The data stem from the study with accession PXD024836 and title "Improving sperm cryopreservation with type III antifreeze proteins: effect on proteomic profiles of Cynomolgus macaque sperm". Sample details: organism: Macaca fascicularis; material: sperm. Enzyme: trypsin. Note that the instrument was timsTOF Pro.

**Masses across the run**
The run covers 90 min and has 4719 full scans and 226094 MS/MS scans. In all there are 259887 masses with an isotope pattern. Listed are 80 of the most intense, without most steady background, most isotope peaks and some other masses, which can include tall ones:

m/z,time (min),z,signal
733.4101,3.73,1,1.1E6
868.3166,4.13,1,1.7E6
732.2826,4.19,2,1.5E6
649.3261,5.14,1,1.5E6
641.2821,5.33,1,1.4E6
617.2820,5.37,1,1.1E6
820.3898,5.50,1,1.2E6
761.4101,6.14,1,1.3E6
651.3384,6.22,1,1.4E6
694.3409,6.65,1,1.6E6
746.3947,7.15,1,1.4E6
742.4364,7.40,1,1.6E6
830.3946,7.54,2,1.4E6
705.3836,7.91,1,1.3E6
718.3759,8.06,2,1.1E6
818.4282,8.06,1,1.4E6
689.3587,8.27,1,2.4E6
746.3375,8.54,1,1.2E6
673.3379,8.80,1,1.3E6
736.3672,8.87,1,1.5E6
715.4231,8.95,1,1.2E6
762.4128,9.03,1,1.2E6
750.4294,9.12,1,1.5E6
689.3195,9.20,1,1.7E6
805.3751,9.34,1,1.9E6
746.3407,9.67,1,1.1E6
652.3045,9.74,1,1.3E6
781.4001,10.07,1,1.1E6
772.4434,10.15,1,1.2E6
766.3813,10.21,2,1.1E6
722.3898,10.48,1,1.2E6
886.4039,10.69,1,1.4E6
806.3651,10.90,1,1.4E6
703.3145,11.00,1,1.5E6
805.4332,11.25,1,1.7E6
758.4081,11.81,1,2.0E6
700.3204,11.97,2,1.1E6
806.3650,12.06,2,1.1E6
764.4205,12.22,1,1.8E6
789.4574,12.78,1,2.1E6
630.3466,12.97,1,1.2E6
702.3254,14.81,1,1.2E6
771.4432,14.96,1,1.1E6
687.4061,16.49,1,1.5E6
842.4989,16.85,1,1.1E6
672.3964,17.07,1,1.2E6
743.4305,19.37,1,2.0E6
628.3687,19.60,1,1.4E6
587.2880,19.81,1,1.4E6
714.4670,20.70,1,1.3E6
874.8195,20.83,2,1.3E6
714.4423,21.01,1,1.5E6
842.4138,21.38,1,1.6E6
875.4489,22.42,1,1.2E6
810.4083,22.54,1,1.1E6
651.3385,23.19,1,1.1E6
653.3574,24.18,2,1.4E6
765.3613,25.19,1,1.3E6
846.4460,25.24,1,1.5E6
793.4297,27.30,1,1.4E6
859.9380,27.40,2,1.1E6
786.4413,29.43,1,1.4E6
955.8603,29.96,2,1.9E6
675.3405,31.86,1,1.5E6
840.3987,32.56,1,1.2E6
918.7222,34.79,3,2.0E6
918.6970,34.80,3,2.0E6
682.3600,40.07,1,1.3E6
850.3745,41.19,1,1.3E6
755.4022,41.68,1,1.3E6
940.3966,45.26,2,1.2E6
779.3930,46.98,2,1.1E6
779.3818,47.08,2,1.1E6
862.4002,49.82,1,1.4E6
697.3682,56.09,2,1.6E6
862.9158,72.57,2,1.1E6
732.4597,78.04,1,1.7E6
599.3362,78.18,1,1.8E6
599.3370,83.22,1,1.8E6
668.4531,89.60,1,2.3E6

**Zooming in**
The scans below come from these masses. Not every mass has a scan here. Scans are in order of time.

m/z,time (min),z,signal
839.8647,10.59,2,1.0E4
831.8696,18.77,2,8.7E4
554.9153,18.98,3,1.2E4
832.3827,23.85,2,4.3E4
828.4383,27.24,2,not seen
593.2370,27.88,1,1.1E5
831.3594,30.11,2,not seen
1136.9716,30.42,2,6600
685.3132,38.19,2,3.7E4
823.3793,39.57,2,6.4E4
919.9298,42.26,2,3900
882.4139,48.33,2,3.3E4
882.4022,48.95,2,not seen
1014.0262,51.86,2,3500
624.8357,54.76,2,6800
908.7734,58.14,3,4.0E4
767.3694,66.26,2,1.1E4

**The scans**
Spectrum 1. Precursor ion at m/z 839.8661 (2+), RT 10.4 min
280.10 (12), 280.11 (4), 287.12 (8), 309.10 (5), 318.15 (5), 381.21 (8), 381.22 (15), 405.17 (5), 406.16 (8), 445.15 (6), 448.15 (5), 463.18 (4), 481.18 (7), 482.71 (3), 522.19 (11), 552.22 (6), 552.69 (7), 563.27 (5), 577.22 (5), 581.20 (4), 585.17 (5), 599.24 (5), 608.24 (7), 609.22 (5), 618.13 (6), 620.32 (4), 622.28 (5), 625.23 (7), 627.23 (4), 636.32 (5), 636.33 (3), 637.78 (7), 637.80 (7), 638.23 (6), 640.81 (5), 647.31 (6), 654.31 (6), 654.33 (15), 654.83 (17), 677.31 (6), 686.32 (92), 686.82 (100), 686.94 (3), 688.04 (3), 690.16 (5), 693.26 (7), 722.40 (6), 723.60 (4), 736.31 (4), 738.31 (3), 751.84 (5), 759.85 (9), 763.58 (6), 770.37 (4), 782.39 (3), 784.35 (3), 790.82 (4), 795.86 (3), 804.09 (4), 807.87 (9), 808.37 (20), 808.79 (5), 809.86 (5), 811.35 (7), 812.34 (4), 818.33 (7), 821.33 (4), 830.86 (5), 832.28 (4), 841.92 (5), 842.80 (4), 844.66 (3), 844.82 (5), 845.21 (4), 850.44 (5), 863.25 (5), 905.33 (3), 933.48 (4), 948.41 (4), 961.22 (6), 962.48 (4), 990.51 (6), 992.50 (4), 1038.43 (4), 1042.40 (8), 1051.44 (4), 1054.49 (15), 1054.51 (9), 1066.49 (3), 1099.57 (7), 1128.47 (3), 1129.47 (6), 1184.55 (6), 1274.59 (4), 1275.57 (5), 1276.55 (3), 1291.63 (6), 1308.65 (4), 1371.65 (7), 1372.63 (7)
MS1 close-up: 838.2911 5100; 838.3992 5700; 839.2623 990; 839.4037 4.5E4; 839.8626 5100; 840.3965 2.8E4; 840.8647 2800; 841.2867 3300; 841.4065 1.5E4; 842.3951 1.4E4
Fragment assignments: 381.22 y3; 850.44 y7; 1054.51 y9; 1274.59 y11; 637.80 y11^2+; 1371.65 y12; 686.32 y12^2+; 759.85 y13^2+; 405.17 b3; 625.23 b5; 1042.40 b9; 620.32 y5-17; 933.48 y8-64; 990.51 y9-64; 280.11 a2; 807.87 prec-64^2+; 830.86 prec-18^2+; 686.82 y12^2+ 13C
Assignment: C[Carbamidomethyl]FPGYGM[Oxidation]NVQQHPK
Assignment confidence: very high

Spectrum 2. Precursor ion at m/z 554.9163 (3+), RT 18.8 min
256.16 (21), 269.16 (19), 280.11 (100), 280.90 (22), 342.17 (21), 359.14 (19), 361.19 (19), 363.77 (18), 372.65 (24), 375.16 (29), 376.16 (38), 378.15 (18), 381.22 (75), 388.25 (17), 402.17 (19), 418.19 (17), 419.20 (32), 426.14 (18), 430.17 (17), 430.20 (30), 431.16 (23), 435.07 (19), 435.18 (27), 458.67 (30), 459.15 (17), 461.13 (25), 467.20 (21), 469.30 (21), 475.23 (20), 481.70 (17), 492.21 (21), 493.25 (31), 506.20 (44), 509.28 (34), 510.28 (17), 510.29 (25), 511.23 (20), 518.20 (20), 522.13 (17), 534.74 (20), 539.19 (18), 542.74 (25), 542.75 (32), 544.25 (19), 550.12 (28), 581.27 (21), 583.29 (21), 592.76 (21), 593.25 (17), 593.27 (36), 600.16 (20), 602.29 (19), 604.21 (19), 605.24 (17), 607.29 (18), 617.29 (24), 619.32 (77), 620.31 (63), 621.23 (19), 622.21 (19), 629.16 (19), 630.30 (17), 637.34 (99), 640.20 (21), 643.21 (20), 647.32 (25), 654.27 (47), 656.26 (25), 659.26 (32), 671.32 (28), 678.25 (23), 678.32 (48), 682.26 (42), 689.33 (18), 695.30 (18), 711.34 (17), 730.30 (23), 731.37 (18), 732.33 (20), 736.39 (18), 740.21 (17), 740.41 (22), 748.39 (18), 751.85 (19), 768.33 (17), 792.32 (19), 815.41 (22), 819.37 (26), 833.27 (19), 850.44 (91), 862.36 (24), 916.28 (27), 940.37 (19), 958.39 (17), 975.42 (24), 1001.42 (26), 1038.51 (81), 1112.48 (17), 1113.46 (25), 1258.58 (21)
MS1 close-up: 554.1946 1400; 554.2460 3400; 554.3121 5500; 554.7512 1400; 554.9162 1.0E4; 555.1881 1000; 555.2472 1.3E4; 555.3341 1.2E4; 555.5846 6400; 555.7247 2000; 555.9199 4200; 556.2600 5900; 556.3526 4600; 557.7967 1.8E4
Compared with scan 1, this peptide measures about 15.99 Da lighter. Recurring here: that scan's y3 and y7. Moved by the same mass, divided by the ion's charge: that scan's y9 to 1038.51, y11 to 1258.58, y12^2+ to 678.32, y13^2+ to 751.85.
Fragment assignments: 381.22 y3; 509.28 y4; 637.34 y5; 736.39 y6; 850.44 y7; 1038.51 y9; 1258.58 y11; 678.32 y12^2+; 751.85 y13^2+; 682.26 b6; 620.31 y5-17; 511.23 y9-17^2+; 592.76 y10-17^2+; 280.11 a2; 342.17 int NVQ; 375.16 int PGYG; 402.17 int GMNV; 506.20 int PGYGM
Assignment: C[Carbamidomethyl]FPGYGMNVQQHPK
Assignment confidence: very high

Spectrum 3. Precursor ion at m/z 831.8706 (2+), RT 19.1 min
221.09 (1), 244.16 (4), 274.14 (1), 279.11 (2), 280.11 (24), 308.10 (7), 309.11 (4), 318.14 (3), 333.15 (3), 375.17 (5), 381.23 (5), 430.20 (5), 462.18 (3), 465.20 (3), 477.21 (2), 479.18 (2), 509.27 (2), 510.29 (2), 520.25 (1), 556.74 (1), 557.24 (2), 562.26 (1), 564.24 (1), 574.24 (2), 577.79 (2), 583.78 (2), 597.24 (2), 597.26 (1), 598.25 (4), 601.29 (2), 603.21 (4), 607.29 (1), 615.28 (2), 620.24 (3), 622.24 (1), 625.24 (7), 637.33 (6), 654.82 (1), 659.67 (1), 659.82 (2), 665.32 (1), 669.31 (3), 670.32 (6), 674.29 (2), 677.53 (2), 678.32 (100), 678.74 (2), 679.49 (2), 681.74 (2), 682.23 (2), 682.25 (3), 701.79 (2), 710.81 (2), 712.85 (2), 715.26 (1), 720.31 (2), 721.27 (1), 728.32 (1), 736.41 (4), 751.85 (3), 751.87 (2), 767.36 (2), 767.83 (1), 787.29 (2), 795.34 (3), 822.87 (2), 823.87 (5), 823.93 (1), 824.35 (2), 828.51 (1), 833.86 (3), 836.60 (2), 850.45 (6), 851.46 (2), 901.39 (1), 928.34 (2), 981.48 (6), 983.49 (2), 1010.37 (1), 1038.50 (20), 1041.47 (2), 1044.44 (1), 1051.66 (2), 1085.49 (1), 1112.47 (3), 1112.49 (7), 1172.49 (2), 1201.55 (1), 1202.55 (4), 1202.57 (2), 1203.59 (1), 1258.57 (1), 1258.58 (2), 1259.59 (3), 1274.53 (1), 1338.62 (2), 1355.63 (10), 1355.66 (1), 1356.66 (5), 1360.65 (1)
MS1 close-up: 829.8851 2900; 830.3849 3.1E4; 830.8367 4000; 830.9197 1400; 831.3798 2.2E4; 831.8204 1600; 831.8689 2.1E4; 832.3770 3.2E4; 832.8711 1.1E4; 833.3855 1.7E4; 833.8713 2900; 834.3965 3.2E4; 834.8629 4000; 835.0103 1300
The same neutral mass as scan 2, in a different charge state and at about the same time. Recurring here: scan 2's y4, y5, y6, y7, y9, y11, y12^2+ and y13^2+.
Fragment assignments: 244.16 y2; 381.23 y3; 509.27 y4; 637.33 y5; 736.41 y6; 850.45 y7; 981.48 y8; 1038.50 y9; 601.29 y10^2+; 1258.58 y11; 1355.63 y12; 678.32 y12^2+; 751.85 y13^2+; 308.10 b2; 462.18 b4; 625.24 b5; 682.25 b6; 1338.62 y12-17; 701.79 b12-17^2+; 280.11 a2; 597.24 a5; 822.87 prec-18^2+; 221.09 int GY; 318.14 int PGY; 1259.59 y11 13C
Assignment: C[Carbamidomethyl]FPGYGMNVQQHPK
Assignment confidence: very high

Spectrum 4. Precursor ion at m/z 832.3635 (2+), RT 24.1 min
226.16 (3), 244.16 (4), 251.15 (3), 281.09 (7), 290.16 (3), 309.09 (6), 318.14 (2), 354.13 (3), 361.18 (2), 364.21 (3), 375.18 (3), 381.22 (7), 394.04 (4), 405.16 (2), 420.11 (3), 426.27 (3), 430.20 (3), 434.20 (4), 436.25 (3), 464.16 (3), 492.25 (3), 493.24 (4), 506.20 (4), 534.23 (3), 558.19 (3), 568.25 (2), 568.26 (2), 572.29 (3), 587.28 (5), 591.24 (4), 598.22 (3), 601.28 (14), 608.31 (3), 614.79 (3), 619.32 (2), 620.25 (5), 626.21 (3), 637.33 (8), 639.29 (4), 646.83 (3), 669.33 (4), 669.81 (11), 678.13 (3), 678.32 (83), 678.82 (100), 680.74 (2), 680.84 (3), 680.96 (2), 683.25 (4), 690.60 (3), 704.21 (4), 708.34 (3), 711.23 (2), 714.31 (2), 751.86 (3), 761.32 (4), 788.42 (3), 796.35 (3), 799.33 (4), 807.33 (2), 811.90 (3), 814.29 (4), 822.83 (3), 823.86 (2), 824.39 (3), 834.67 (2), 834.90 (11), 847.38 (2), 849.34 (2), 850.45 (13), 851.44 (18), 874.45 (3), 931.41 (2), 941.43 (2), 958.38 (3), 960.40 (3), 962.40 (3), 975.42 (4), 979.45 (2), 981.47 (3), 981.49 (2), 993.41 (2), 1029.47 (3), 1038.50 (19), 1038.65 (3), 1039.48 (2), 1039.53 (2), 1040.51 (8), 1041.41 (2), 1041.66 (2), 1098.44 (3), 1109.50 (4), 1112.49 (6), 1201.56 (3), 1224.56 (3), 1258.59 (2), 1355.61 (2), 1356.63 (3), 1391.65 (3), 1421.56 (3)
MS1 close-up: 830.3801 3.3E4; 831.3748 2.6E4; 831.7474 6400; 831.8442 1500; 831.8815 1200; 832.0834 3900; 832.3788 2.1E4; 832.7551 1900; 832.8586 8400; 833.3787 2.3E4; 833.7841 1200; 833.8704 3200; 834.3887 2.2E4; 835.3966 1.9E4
Fragment assignments: no ion series assigned
Assignment: not identified

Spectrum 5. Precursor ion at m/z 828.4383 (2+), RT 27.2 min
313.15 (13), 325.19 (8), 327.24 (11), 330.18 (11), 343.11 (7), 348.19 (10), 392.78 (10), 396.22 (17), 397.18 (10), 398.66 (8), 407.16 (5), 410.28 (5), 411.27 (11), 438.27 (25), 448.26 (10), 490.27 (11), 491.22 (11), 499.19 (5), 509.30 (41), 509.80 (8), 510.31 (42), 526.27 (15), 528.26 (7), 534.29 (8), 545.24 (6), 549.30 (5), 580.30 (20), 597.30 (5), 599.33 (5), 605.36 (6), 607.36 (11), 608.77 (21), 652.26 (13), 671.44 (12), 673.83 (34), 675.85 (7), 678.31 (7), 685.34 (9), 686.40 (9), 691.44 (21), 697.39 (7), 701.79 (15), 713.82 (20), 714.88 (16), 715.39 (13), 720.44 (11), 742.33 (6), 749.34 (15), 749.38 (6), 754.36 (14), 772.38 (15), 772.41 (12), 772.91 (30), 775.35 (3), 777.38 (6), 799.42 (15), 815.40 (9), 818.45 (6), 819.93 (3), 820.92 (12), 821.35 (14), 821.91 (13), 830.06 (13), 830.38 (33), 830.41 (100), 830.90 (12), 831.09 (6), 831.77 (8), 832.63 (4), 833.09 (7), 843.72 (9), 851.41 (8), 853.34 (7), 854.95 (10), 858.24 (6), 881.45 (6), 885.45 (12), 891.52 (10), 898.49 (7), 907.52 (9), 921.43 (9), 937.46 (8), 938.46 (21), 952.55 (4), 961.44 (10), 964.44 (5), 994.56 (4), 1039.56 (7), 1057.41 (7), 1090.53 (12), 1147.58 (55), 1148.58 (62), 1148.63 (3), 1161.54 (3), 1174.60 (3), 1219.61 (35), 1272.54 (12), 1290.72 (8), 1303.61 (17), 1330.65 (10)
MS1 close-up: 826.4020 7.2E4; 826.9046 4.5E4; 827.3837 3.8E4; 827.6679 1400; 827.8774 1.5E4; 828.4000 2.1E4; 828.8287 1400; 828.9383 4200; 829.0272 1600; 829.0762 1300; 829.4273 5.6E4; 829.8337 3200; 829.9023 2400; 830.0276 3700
Fragment assignments: 348.19 y3; 534.29 y5; 749.38 y7; 937.46 y9; 1147.58 y11; 438.27 b4; 509.30 b5; 907.52 b9; 994.56 b10; 330.18 y3-18; 714.88 y14-17^2+; 1290.72 b13-18; 410.28 a4; 819.93 prec-17^2+; 1148.58 y11 13C
Assignment: LPVQAPLSTSQSVSNK
Assignment confidence: high

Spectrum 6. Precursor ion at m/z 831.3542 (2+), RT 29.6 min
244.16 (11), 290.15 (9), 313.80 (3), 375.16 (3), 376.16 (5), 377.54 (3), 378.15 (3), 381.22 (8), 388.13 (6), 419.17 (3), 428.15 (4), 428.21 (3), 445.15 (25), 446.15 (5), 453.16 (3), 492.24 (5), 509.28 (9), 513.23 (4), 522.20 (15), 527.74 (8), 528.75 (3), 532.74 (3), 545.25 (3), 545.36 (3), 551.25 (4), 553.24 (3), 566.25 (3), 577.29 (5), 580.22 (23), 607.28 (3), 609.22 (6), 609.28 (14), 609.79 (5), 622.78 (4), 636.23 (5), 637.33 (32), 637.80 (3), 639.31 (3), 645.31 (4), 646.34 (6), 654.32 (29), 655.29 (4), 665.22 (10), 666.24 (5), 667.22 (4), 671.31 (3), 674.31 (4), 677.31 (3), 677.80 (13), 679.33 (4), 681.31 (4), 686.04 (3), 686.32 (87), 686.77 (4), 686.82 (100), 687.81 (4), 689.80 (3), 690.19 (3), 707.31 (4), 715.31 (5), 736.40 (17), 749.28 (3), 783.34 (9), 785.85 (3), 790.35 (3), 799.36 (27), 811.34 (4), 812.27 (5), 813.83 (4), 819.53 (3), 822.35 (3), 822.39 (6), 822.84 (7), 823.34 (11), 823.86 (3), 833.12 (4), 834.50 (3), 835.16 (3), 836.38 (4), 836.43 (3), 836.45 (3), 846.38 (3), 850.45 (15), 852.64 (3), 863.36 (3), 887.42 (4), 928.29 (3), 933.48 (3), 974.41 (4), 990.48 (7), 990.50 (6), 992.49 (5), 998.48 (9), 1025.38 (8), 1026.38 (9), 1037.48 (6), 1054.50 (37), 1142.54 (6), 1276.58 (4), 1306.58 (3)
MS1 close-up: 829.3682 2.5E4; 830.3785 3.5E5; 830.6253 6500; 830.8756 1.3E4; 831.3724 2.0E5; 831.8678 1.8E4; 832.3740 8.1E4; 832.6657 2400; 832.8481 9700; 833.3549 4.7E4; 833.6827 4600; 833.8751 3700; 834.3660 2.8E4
Against scan 1, this peptide measures about 17.02 Da lighter. The peaks in common include scan 1's y3, y7, y9, y11^2+ and y12^2+. Shifted by that mass: that scan's b9 to 1025.38.
Fragment assignments: 244.16 y2; 381.22 y3; 509.28 y4; 637.33 y5; 736.40 y6; 850.45 y7; 1054.50 y9; 609.28 y10^2+; 637.80 y11^2+; 686.32 y12^2+; 388.13 b3; 445.15 b4; 665.22 b6; 812.27 b7; 1025.38 b9; 492.24 y4-17; 933.48 y8-64; 990.50 y9-64; 1037.48 y9-17; 577.29 y10-64^2+; 654.32 y12-64^2+; 677.80 y12-17^2+; 799.36 prec-64^2+; 822.35 prec-18^2+; 822.84 prec-17^2+; 375.16 int PGYG; 522.20 int PGYGM[Oxidation]; 686.82 y12^2+ 13C; 823.34 prec-17^2+ 13C; 1026.38 b9 13C
Assignment: C[Pyro-carbamidomethyl]FPGYGM[Oxidation]NVQQHPK
Assignment confidence: moderate

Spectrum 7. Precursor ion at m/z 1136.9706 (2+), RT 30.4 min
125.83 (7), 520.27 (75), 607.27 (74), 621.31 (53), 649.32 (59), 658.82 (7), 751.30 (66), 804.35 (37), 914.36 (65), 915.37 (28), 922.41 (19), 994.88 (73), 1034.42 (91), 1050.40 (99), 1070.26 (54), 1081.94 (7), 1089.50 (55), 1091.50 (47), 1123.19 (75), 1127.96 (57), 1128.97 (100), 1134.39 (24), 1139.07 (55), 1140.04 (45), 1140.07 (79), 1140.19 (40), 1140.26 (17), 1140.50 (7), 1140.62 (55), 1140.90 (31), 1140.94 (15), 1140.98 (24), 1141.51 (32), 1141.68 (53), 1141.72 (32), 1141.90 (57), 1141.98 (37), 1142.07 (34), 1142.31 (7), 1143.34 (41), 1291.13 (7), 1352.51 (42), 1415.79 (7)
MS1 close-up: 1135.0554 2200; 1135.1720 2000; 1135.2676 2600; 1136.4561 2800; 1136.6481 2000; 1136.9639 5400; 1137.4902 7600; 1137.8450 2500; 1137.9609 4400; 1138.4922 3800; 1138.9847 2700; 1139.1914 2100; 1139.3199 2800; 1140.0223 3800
Fragment assignments: 751.30 y5; 914.36 y6; 1352.51 y9; 520.27 b5; 649.32 b6; 915.37 b15^2+; 1089.50 b10-18; 1127.96 prec-18^2+
Assignment: SVVAYEGQSWHDYC[Carbamidomethyl]FHC[Carbamidomethyl]K
Assignment confidence: low

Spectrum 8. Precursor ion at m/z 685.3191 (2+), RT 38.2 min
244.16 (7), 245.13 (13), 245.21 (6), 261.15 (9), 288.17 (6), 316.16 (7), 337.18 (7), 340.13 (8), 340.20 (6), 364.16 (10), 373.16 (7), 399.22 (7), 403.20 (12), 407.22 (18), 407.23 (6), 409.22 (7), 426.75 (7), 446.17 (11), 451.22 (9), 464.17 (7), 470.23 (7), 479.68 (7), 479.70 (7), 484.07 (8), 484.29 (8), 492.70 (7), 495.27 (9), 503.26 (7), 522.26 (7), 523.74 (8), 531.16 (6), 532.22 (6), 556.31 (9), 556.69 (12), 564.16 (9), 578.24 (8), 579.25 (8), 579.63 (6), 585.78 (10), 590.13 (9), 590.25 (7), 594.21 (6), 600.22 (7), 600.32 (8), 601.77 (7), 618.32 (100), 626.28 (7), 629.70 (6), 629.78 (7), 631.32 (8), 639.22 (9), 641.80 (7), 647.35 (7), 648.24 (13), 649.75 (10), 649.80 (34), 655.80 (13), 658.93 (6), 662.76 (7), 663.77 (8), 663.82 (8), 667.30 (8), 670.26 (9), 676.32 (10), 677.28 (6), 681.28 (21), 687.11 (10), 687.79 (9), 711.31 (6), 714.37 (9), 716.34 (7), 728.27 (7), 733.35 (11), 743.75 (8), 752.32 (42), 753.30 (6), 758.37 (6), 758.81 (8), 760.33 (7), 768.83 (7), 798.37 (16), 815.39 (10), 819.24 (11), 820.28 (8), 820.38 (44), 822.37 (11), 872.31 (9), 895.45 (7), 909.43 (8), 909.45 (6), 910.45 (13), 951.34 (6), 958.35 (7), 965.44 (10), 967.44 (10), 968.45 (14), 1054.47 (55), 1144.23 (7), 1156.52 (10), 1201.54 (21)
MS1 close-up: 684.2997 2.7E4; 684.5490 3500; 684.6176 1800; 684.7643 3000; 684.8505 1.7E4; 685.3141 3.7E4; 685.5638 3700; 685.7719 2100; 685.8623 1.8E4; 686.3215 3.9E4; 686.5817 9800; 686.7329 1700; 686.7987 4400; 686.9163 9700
Fragment assignments: 407.23 y3; 618.32 y5; 733.35 y6; 820.38 y7; 967.44 y8; 1054.47 y9; 1201.54 y10; 649.80 y11^2+; 316.16 b3; 752.32 b7; 288.17 a3; 676.32 prec-18^2+; 681.28 int PFSFSD
Assignment: APFSFSDPNPYK
Assignment confidence: very high

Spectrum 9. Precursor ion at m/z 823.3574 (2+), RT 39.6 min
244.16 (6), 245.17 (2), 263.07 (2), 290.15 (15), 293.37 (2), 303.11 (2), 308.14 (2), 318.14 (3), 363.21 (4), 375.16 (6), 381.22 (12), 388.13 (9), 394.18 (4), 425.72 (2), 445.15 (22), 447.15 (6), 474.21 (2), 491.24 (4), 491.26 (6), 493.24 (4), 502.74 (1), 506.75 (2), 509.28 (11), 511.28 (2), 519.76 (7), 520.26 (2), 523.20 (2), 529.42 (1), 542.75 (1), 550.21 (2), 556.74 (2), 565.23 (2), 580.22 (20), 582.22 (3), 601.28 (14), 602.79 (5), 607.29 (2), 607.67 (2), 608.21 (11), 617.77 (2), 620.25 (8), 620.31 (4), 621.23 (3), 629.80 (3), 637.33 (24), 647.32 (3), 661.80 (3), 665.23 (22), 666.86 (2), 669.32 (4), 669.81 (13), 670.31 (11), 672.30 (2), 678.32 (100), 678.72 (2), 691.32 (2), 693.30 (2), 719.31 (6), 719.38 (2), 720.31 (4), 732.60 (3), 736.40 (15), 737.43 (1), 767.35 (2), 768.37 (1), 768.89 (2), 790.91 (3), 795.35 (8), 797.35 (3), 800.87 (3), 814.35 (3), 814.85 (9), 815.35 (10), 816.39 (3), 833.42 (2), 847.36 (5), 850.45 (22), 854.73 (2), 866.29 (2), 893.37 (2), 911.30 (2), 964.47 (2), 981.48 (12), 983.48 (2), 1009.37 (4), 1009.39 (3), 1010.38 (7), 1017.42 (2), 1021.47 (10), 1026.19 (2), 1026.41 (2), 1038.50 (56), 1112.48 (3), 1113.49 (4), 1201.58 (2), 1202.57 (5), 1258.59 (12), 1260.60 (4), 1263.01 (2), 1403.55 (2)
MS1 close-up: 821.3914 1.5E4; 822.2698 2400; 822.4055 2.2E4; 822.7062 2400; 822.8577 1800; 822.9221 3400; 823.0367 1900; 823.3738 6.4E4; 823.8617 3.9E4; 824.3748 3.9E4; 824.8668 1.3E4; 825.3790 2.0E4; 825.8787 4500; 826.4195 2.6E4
Compared with scan 3, the neutral mass is about 17.03 Da lighter. The peaks in common include that scan's y5, y6, y7, y8, y9, y10^2+, y11 and y12^2+. Moved by the same mass: scan 3's b4 to 445.15, b5 to 608.21, b6 to 665.23.
Fragment assignments: 244.16 y2; 381.22 y3; 509.28 y4; 637.33 y5; 736.40 y6; 850.45 y7; 425.72 y7^2+; 981.48 y8; 491.24 y8^2+; 1038.50 y9; 519.76 y9^2+; 1201.58 y10; 601.28 y10^2+; 1258.59 y11; 629.80 y11^2+; 678.32 y12^2+; 388.13 b3; 445.15 b4; 608.21 b5; 665.23 b6; 1009.39 b9; 363.21 y3-18; 620.31 y5-17; 719.38 y6-17; 833.42 y7-17; 964.47 y8-17; 1021.47 y9-17; 669.81 y12-17^2+; 580.22 a5; 814.35 prec-18^2+; 814.85 prec-17^2+; 303.11 int GMN; 318.14 int PGY; 375.16 int PGYG; 394.18 int QQH; 815.35 prec-17^2+ 13C
Assignment: C[Pyro-carbamidomethyl]FPGYGMNVQQHPK
Assignment confidence: moderate

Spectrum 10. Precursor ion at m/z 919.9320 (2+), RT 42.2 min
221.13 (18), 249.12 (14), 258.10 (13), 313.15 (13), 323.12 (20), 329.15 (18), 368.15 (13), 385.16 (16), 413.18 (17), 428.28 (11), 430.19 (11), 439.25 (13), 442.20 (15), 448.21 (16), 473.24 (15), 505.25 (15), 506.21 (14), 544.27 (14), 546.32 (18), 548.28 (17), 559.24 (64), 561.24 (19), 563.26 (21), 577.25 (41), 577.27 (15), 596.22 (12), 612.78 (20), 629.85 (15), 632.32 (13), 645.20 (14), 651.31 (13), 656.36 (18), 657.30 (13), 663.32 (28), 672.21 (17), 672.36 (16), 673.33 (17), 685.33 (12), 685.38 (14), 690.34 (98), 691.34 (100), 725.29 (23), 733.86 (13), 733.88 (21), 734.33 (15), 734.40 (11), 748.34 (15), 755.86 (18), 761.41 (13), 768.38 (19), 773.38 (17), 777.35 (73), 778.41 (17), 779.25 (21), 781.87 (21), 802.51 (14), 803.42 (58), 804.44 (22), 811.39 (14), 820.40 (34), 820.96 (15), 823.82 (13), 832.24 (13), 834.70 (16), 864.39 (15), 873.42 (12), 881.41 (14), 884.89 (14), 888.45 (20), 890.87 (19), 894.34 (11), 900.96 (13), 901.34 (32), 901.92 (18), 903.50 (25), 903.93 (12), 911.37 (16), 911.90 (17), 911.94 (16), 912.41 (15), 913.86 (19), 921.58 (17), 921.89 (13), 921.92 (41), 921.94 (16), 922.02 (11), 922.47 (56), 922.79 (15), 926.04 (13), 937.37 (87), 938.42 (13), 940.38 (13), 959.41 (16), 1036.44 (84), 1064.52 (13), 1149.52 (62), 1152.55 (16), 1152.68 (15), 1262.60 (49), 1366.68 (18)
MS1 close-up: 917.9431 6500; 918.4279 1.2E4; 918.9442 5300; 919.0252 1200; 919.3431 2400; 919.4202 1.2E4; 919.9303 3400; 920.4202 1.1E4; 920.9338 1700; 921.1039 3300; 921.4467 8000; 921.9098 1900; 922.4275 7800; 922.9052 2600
Fragment assignments: 548.28 y4; 777.35 y6; 937.37 y7; 1036.44 y8; 1149.52 y9; 1262.60 y10; 755.86 y12^2+; 329.15 b3; 430.19 b4; 577.27 b5; 690.34 b6; 803.42 b7; 811.39 y13-17^2+; 559.24 b5-18; 673.33 b6-17
Assignment: AEQTFIIVC[Carbamidomethyl]DNC[Carbamidomethyl]QIK
Assignment confidence: very high

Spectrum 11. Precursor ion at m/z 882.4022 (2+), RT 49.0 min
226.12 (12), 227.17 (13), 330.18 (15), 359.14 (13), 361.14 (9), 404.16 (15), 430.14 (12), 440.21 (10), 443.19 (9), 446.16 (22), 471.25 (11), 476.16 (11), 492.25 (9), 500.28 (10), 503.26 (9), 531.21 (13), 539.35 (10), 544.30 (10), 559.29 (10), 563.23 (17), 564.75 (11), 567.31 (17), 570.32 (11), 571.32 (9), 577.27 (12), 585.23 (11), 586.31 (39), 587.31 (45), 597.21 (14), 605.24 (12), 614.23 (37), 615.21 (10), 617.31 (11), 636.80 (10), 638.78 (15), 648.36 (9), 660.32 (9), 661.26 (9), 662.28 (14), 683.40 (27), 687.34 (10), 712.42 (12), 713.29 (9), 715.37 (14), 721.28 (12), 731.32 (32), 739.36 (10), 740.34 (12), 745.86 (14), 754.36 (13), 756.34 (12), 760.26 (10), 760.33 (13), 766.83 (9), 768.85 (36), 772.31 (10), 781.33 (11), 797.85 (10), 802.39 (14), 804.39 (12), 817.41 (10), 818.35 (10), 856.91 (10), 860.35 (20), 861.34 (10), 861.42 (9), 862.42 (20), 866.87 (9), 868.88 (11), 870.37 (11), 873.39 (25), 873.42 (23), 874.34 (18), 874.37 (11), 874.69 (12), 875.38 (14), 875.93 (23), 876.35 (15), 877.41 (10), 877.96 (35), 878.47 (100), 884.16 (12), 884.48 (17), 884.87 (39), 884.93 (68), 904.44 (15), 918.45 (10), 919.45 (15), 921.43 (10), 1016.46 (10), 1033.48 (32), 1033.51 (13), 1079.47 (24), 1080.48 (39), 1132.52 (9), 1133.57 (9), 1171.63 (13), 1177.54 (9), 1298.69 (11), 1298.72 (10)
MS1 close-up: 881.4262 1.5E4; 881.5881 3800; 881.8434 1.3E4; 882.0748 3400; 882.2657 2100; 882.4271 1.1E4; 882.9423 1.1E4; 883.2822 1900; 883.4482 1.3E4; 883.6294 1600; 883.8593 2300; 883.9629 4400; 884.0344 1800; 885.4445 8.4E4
Fragment assignments: 817.41 y6; 904.44 y7; 1033.48 y8; 802.39 y13^2+; 359.14 b3; 446.16 b4; 731.32 b6; 860.35 b7; 1016.46 y8-17; 614.23 b5-18; 873.39 prec-18^2+
Assignment: C[Carbamidomethyl]PTSWVESWNEQIK
Assignment confidence: very low

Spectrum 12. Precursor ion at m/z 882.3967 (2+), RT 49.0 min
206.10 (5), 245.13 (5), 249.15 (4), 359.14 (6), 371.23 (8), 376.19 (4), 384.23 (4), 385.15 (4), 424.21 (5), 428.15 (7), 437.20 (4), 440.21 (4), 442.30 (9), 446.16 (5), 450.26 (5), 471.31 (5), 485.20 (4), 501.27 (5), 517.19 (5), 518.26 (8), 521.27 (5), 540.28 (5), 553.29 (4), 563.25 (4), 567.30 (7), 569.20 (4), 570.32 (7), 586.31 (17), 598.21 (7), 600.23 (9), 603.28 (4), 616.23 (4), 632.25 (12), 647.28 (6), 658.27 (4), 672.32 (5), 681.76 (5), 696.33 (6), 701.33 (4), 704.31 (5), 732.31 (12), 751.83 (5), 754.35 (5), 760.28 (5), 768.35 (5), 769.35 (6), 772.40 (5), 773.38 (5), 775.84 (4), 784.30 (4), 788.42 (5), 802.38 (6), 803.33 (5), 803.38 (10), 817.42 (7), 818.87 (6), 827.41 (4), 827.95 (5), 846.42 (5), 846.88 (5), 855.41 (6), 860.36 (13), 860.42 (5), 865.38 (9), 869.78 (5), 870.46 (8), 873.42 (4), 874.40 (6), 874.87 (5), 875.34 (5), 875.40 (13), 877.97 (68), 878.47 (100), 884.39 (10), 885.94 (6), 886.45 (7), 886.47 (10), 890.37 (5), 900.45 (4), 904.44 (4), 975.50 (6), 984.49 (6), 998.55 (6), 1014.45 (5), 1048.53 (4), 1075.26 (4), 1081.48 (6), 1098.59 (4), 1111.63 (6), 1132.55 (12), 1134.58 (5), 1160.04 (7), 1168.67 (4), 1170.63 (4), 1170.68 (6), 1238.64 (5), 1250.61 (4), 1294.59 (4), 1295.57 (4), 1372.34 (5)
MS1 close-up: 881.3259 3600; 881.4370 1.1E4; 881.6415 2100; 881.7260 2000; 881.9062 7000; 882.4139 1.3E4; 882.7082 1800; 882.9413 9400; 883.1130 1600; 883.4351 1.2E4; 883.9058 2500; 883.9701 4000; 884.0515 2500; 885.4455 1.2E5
Fragment assignments: 817.42 y6; 904.44 y7; 1132.55 y9; 802.38 y13^2+; 359.14 b3; 632.25 b5; 860.36 b7; 371.23 y3-17; 886.45 y7-18; 428.15 b4-18
Assignment: C[Carbamidomethyl]PTSWVESWNEQIK
Assignment confidence: very low

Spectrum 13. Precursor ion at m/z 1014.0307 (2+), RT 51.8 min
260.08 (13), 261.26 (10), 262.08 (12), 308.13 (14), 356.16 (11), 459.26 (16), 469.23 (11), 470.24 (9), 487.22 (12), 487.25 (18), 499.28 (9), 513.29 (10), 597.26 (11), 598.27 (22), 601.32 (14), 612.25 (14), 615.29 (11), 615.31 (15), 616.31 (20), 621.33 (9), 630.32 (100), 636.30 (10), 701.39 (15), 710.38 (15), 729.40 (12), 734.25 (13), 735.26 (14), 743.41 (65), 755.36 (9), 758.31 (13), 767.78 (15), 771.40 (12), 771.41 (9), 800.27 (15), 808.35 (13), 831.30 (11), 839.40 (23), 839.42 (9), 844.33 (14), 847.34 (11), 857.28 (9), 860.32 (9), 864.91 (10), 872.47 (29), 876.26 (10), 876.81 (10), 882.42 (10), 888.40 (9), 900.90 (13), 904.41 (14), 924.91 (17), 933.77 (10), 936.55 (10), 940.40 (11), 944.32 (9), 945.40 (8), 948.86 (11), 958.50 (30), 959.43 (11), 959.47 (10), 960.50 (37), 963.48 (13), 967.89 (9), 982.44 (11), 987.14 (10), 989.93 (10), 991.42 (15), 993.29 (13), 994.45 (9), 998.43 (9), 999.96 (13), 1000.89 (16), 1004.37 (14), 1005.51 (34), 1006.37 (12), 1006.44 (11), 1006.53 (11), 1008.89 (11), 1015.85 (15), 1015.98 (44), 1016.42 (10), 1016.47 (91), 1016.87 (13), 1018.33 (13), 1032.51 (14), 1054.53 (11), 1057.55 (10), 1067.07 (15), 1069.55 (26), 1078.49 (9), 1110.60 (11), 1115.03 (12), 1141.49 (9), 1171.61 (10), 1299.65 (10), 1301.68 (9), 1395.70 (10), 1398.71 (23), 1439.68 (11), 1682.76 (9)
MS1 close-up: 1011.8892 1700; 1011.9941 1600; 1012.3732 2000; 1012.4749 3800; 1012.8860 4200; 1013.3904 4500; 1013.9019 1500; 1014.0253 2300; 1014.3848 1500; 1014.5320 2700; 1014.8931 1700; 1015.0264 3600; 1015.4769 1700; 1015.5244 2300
Fragment assignments: 630.32 y5; 743.41 y6; 958.50 y8; 1057.55 y9; 1171.61 y10; 1299.65 y11; 487.25 b5; 615.31 b6; 1069.55 b10; 356.16 b4-18; 469.23 b5-18; 598.27 b6-17; 710.38 b7-18; 839.42 b8-17; 459.26 a5; 1005.51 prec-17^2+
Assignment: ATNSIQIQNVSQLPATWR
Assignment confidence: high

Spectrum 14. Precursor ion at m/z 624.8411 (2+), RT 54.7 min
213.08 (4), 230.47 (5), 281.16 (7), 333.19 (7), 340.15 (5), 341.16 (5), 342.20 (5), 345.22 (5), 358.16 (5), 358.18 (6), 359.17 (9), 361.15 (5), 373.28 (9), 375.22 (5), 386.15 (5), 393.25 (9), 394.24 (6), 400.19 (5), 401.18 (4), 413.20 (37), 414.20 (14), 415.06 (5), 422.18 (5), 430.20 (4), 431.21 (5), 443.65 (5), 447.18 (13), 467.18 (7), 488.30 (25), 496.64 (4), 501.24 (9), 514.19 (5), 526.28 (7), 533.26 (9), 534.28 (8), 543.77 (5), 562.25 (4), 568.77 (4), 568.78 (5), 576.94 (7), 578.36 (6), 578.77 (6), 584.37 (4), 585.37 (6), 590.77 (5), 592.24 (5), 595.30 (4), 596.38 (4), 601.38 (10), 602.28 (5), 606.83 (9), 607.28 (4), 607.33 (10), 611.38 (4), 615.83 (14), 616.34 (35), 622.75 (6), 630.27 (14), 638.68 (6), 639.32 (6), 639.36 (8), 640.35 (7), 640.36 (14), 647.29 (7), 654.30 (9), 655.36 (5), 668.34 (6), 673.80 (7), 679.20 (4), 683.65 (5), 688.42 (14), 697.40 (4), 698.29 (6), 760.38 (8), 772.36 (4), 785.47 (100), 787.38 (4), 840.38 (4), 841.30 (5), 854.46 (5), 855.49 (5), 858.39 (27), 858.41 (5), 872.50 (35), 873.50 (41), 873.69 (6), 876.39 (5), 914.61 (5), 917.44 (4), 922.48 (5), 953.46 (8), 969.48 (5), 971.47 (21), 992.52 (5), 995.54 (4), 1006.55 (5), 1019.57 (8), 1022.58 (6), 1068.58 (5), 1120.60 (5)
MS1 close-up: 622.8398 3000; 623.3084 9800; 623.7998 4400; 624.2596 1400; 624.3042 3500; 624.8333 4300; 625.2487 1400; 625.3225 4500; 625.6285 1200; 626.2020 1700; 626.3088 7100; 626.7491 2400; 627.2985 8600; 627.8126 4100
Fragment assignments: 373.28 y3; 488.30 y4; 601.38 y5; 688.42 y6; 785.47 y7; 872.50 y8; 1019.57 y9; 1120.60 y10; 876.39 b8; 213.08 b2-17; 359.17 b3-18; 447.18 b4-17; 630.27 b6-18; 858.39 b8-18; 971.47 b9-18; 615.83 prec-18^2+; 342.20 int IDI; 413.20 int PSID
Assignment: QTFSPSIDILK
Assignment confidence: very high

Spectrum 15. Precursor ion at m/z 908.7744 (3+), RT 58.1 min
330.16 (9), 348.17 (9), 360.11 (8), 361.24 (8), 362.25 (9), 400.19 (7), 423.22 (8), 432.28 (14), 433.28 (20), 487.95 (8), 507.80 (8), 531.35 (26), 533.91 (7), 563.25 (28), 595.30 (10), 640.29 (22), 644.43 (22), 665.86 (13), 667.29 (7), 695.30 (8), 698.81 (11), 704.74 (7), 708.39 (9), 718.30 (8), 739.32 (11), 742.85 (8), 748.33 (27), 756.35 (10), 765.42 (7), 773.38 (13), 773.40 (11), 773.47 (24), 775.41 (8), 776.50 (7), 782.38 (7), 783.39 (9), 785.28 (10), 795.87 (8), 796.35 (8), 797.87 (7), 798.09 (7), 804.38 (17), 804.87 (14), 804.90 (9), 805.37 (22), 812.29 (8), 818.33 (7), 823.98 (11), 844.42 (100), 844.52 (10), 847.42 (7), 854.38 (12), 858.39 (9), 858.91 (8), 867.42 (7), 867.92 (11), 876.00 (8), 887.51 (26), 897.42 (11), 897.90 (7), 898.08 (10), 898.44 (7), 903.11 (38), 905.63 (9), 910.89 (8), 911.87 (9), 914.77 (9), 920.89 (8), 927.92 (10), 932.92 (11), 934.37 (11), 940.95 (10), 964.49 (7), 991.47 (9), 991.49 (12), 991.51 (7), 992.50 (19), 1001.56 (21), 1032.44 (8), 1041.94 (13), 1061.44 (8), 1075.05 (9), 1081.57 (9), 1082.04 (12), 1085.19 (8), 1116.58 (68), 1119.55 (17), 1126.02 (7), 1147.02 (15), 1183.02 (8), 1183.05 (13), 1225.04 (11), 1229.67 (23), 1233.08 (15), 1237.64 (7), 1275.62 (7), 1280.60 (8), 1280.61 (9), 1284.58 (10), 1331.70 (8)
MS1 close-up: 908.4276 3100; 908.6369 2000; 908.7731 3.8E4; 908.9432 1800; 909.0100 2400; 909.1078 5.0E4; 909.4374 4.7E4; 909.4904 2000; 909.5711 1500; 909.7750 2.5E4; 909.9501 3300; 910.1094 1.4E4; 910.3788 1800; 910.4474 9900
Fragment assignments: 361.24 y3; 432.28 y4; 531.35 y5; 644.43 y6; 773.47 y7; 887.51 y8; 1001.56 y9; 1116.58 y10; 1229.67 y11; 665.86 y12^2+; 867.42 y15^2+; 940.95 y16^2+; 1284.58 y22^2+; 400.19 b3; 563.25 b4; 773.38 b6; 844.42 b7; 991.49 b8; 1119.55 b9; 640.29 b10^2+; 748.33 b12^2+; 804.87 b13^2+; 1147.02 b19^2+; 1233.08 b21^2+; 858.39 y15-18^2+; 858.91 y15-17^2+; 1275.62 y22-18^2+; 756.35 b6-17; 739.32 b12-18^2+; 795.87 b13-18^2+; 796.35 b13-17^2+; 910.89 b15-17^2+; 1032.44 b17-17^2+; 1280.61 b22-18^2+; 903.11 prec-17^3+; 330.16 int DTL; 805.37 b13^2+ 13C
Assignment: RENYPLAFQC[Carbamidomethyl]DTLDNNEIVATIK
Assignment confidence: very high

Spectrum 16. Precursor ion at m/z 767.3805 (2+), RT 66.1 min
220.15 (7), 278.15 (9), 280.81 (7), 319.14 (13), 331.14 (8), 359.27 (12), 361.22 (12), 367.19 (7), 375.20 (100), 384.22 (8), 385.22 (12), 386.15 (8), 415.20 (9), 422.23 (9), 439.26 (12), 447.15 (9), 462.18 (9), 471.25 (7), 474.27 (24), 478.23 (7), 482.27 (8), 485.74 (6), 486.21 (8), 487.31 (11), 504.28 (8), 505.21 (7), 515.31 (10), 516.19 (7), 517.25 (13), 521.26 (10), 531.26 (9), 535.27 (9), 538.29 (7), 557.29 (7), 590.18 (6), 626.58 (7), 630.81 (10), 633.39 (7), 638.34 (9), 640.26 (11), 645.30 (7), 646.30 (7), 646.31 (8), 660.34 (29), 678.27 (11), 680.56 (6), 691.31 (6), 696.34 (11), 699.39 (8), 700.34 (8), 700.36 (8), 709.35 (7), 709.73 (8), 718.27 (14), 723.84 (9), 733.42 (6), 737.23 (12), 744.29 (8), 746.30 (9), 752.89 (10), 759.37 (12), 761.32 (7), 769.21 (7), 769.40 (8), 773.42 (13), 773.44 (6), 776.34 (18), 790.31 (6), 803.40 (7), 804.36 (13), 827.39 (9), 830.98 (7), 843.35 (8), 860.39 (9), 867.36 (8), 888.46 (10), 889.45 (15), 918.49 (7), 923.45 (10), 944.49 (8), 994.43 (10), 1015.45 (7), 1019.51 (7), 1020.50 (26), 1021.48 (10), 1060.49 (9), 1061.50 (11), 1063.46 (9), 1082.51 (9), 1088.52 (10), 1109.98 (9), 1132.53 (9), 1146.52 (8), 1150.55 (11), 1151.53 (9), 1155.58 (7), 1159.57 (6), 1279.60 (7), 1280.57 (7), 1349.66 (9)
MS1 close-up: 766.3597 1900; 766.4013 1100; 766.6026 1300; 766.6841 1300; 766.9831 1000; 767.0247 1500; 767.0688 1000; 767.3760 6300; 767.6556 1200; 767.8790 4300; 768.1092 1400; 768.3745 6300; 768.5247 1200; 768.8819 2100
Fragment assignments: 278.15 y2; 375.20 y3; 474.27 y4; 660.34 y5; 773.44 y6; 888.46 y7; 1019.51 y8; 1150.55 y9; 1349.66 y11; 384.22 b4; 646.31 b6; 761.32 b7; 1060.49 b9; 1159.57 b10; 1132.53 y9-18; 630.81 y10-18^2+; 367.19 b4-17; 744.29 b7-17; 331.14 int AQM; 415.20 int DIW; 462.18 int AQMM; 1061.50 b9 13C
Assignment: IAAQMMDIWVPMK
Assignment confidence: very high

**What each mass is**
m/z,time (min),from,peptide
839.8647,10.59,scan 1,C[Carbamidomethyl]FPGYGM[Oxidation]NVQQHPK
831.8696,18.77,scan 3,C[Carbamidomethyl]FPGYGMNVQQHPK
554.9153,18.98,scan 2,C[Carbamidomethyl]FPGYGMNVQQHPK
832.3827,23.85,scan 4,unassigned
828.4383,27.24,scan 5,LPVQAPLSTSQSVSNK
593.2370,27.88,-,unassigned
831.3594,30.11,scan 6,C[Pyro-carbamidomethyl]FPGYGM[Oxidation]NVQQHPK (uncertain)
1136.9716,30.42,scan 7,SVVAYEGQSWHDYC[Carbamidomethyl]FHC[Carbamidomethyl]K (uncertain)
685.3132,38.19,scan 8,APFSFSDPNPYK
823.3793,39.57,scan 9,C[Pyro-carbamidomethyl]FPGYGMNVQQHPK (uncertain)
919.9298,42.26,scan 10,AEQTFIIVC[Carbamidomethyl]DNC[Carbamidomethyl]QIK
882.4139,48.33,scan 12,C[Carbamidomethyl]PTSWVESWNEQIK (only a guess)
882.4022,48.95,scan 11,C[Carbamidomethyl]PTSWVESWNEQIK (only a guess)
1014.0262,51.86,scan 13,ATNSIQIQNVSQLPATWR
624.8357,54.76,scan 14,QTFSPSIDILK
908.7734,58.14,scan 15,RENYPLAFQC[Carbamidomethyl]DTLDNNEIVATIK
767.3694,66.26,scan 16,IAAQMMDIWVPMK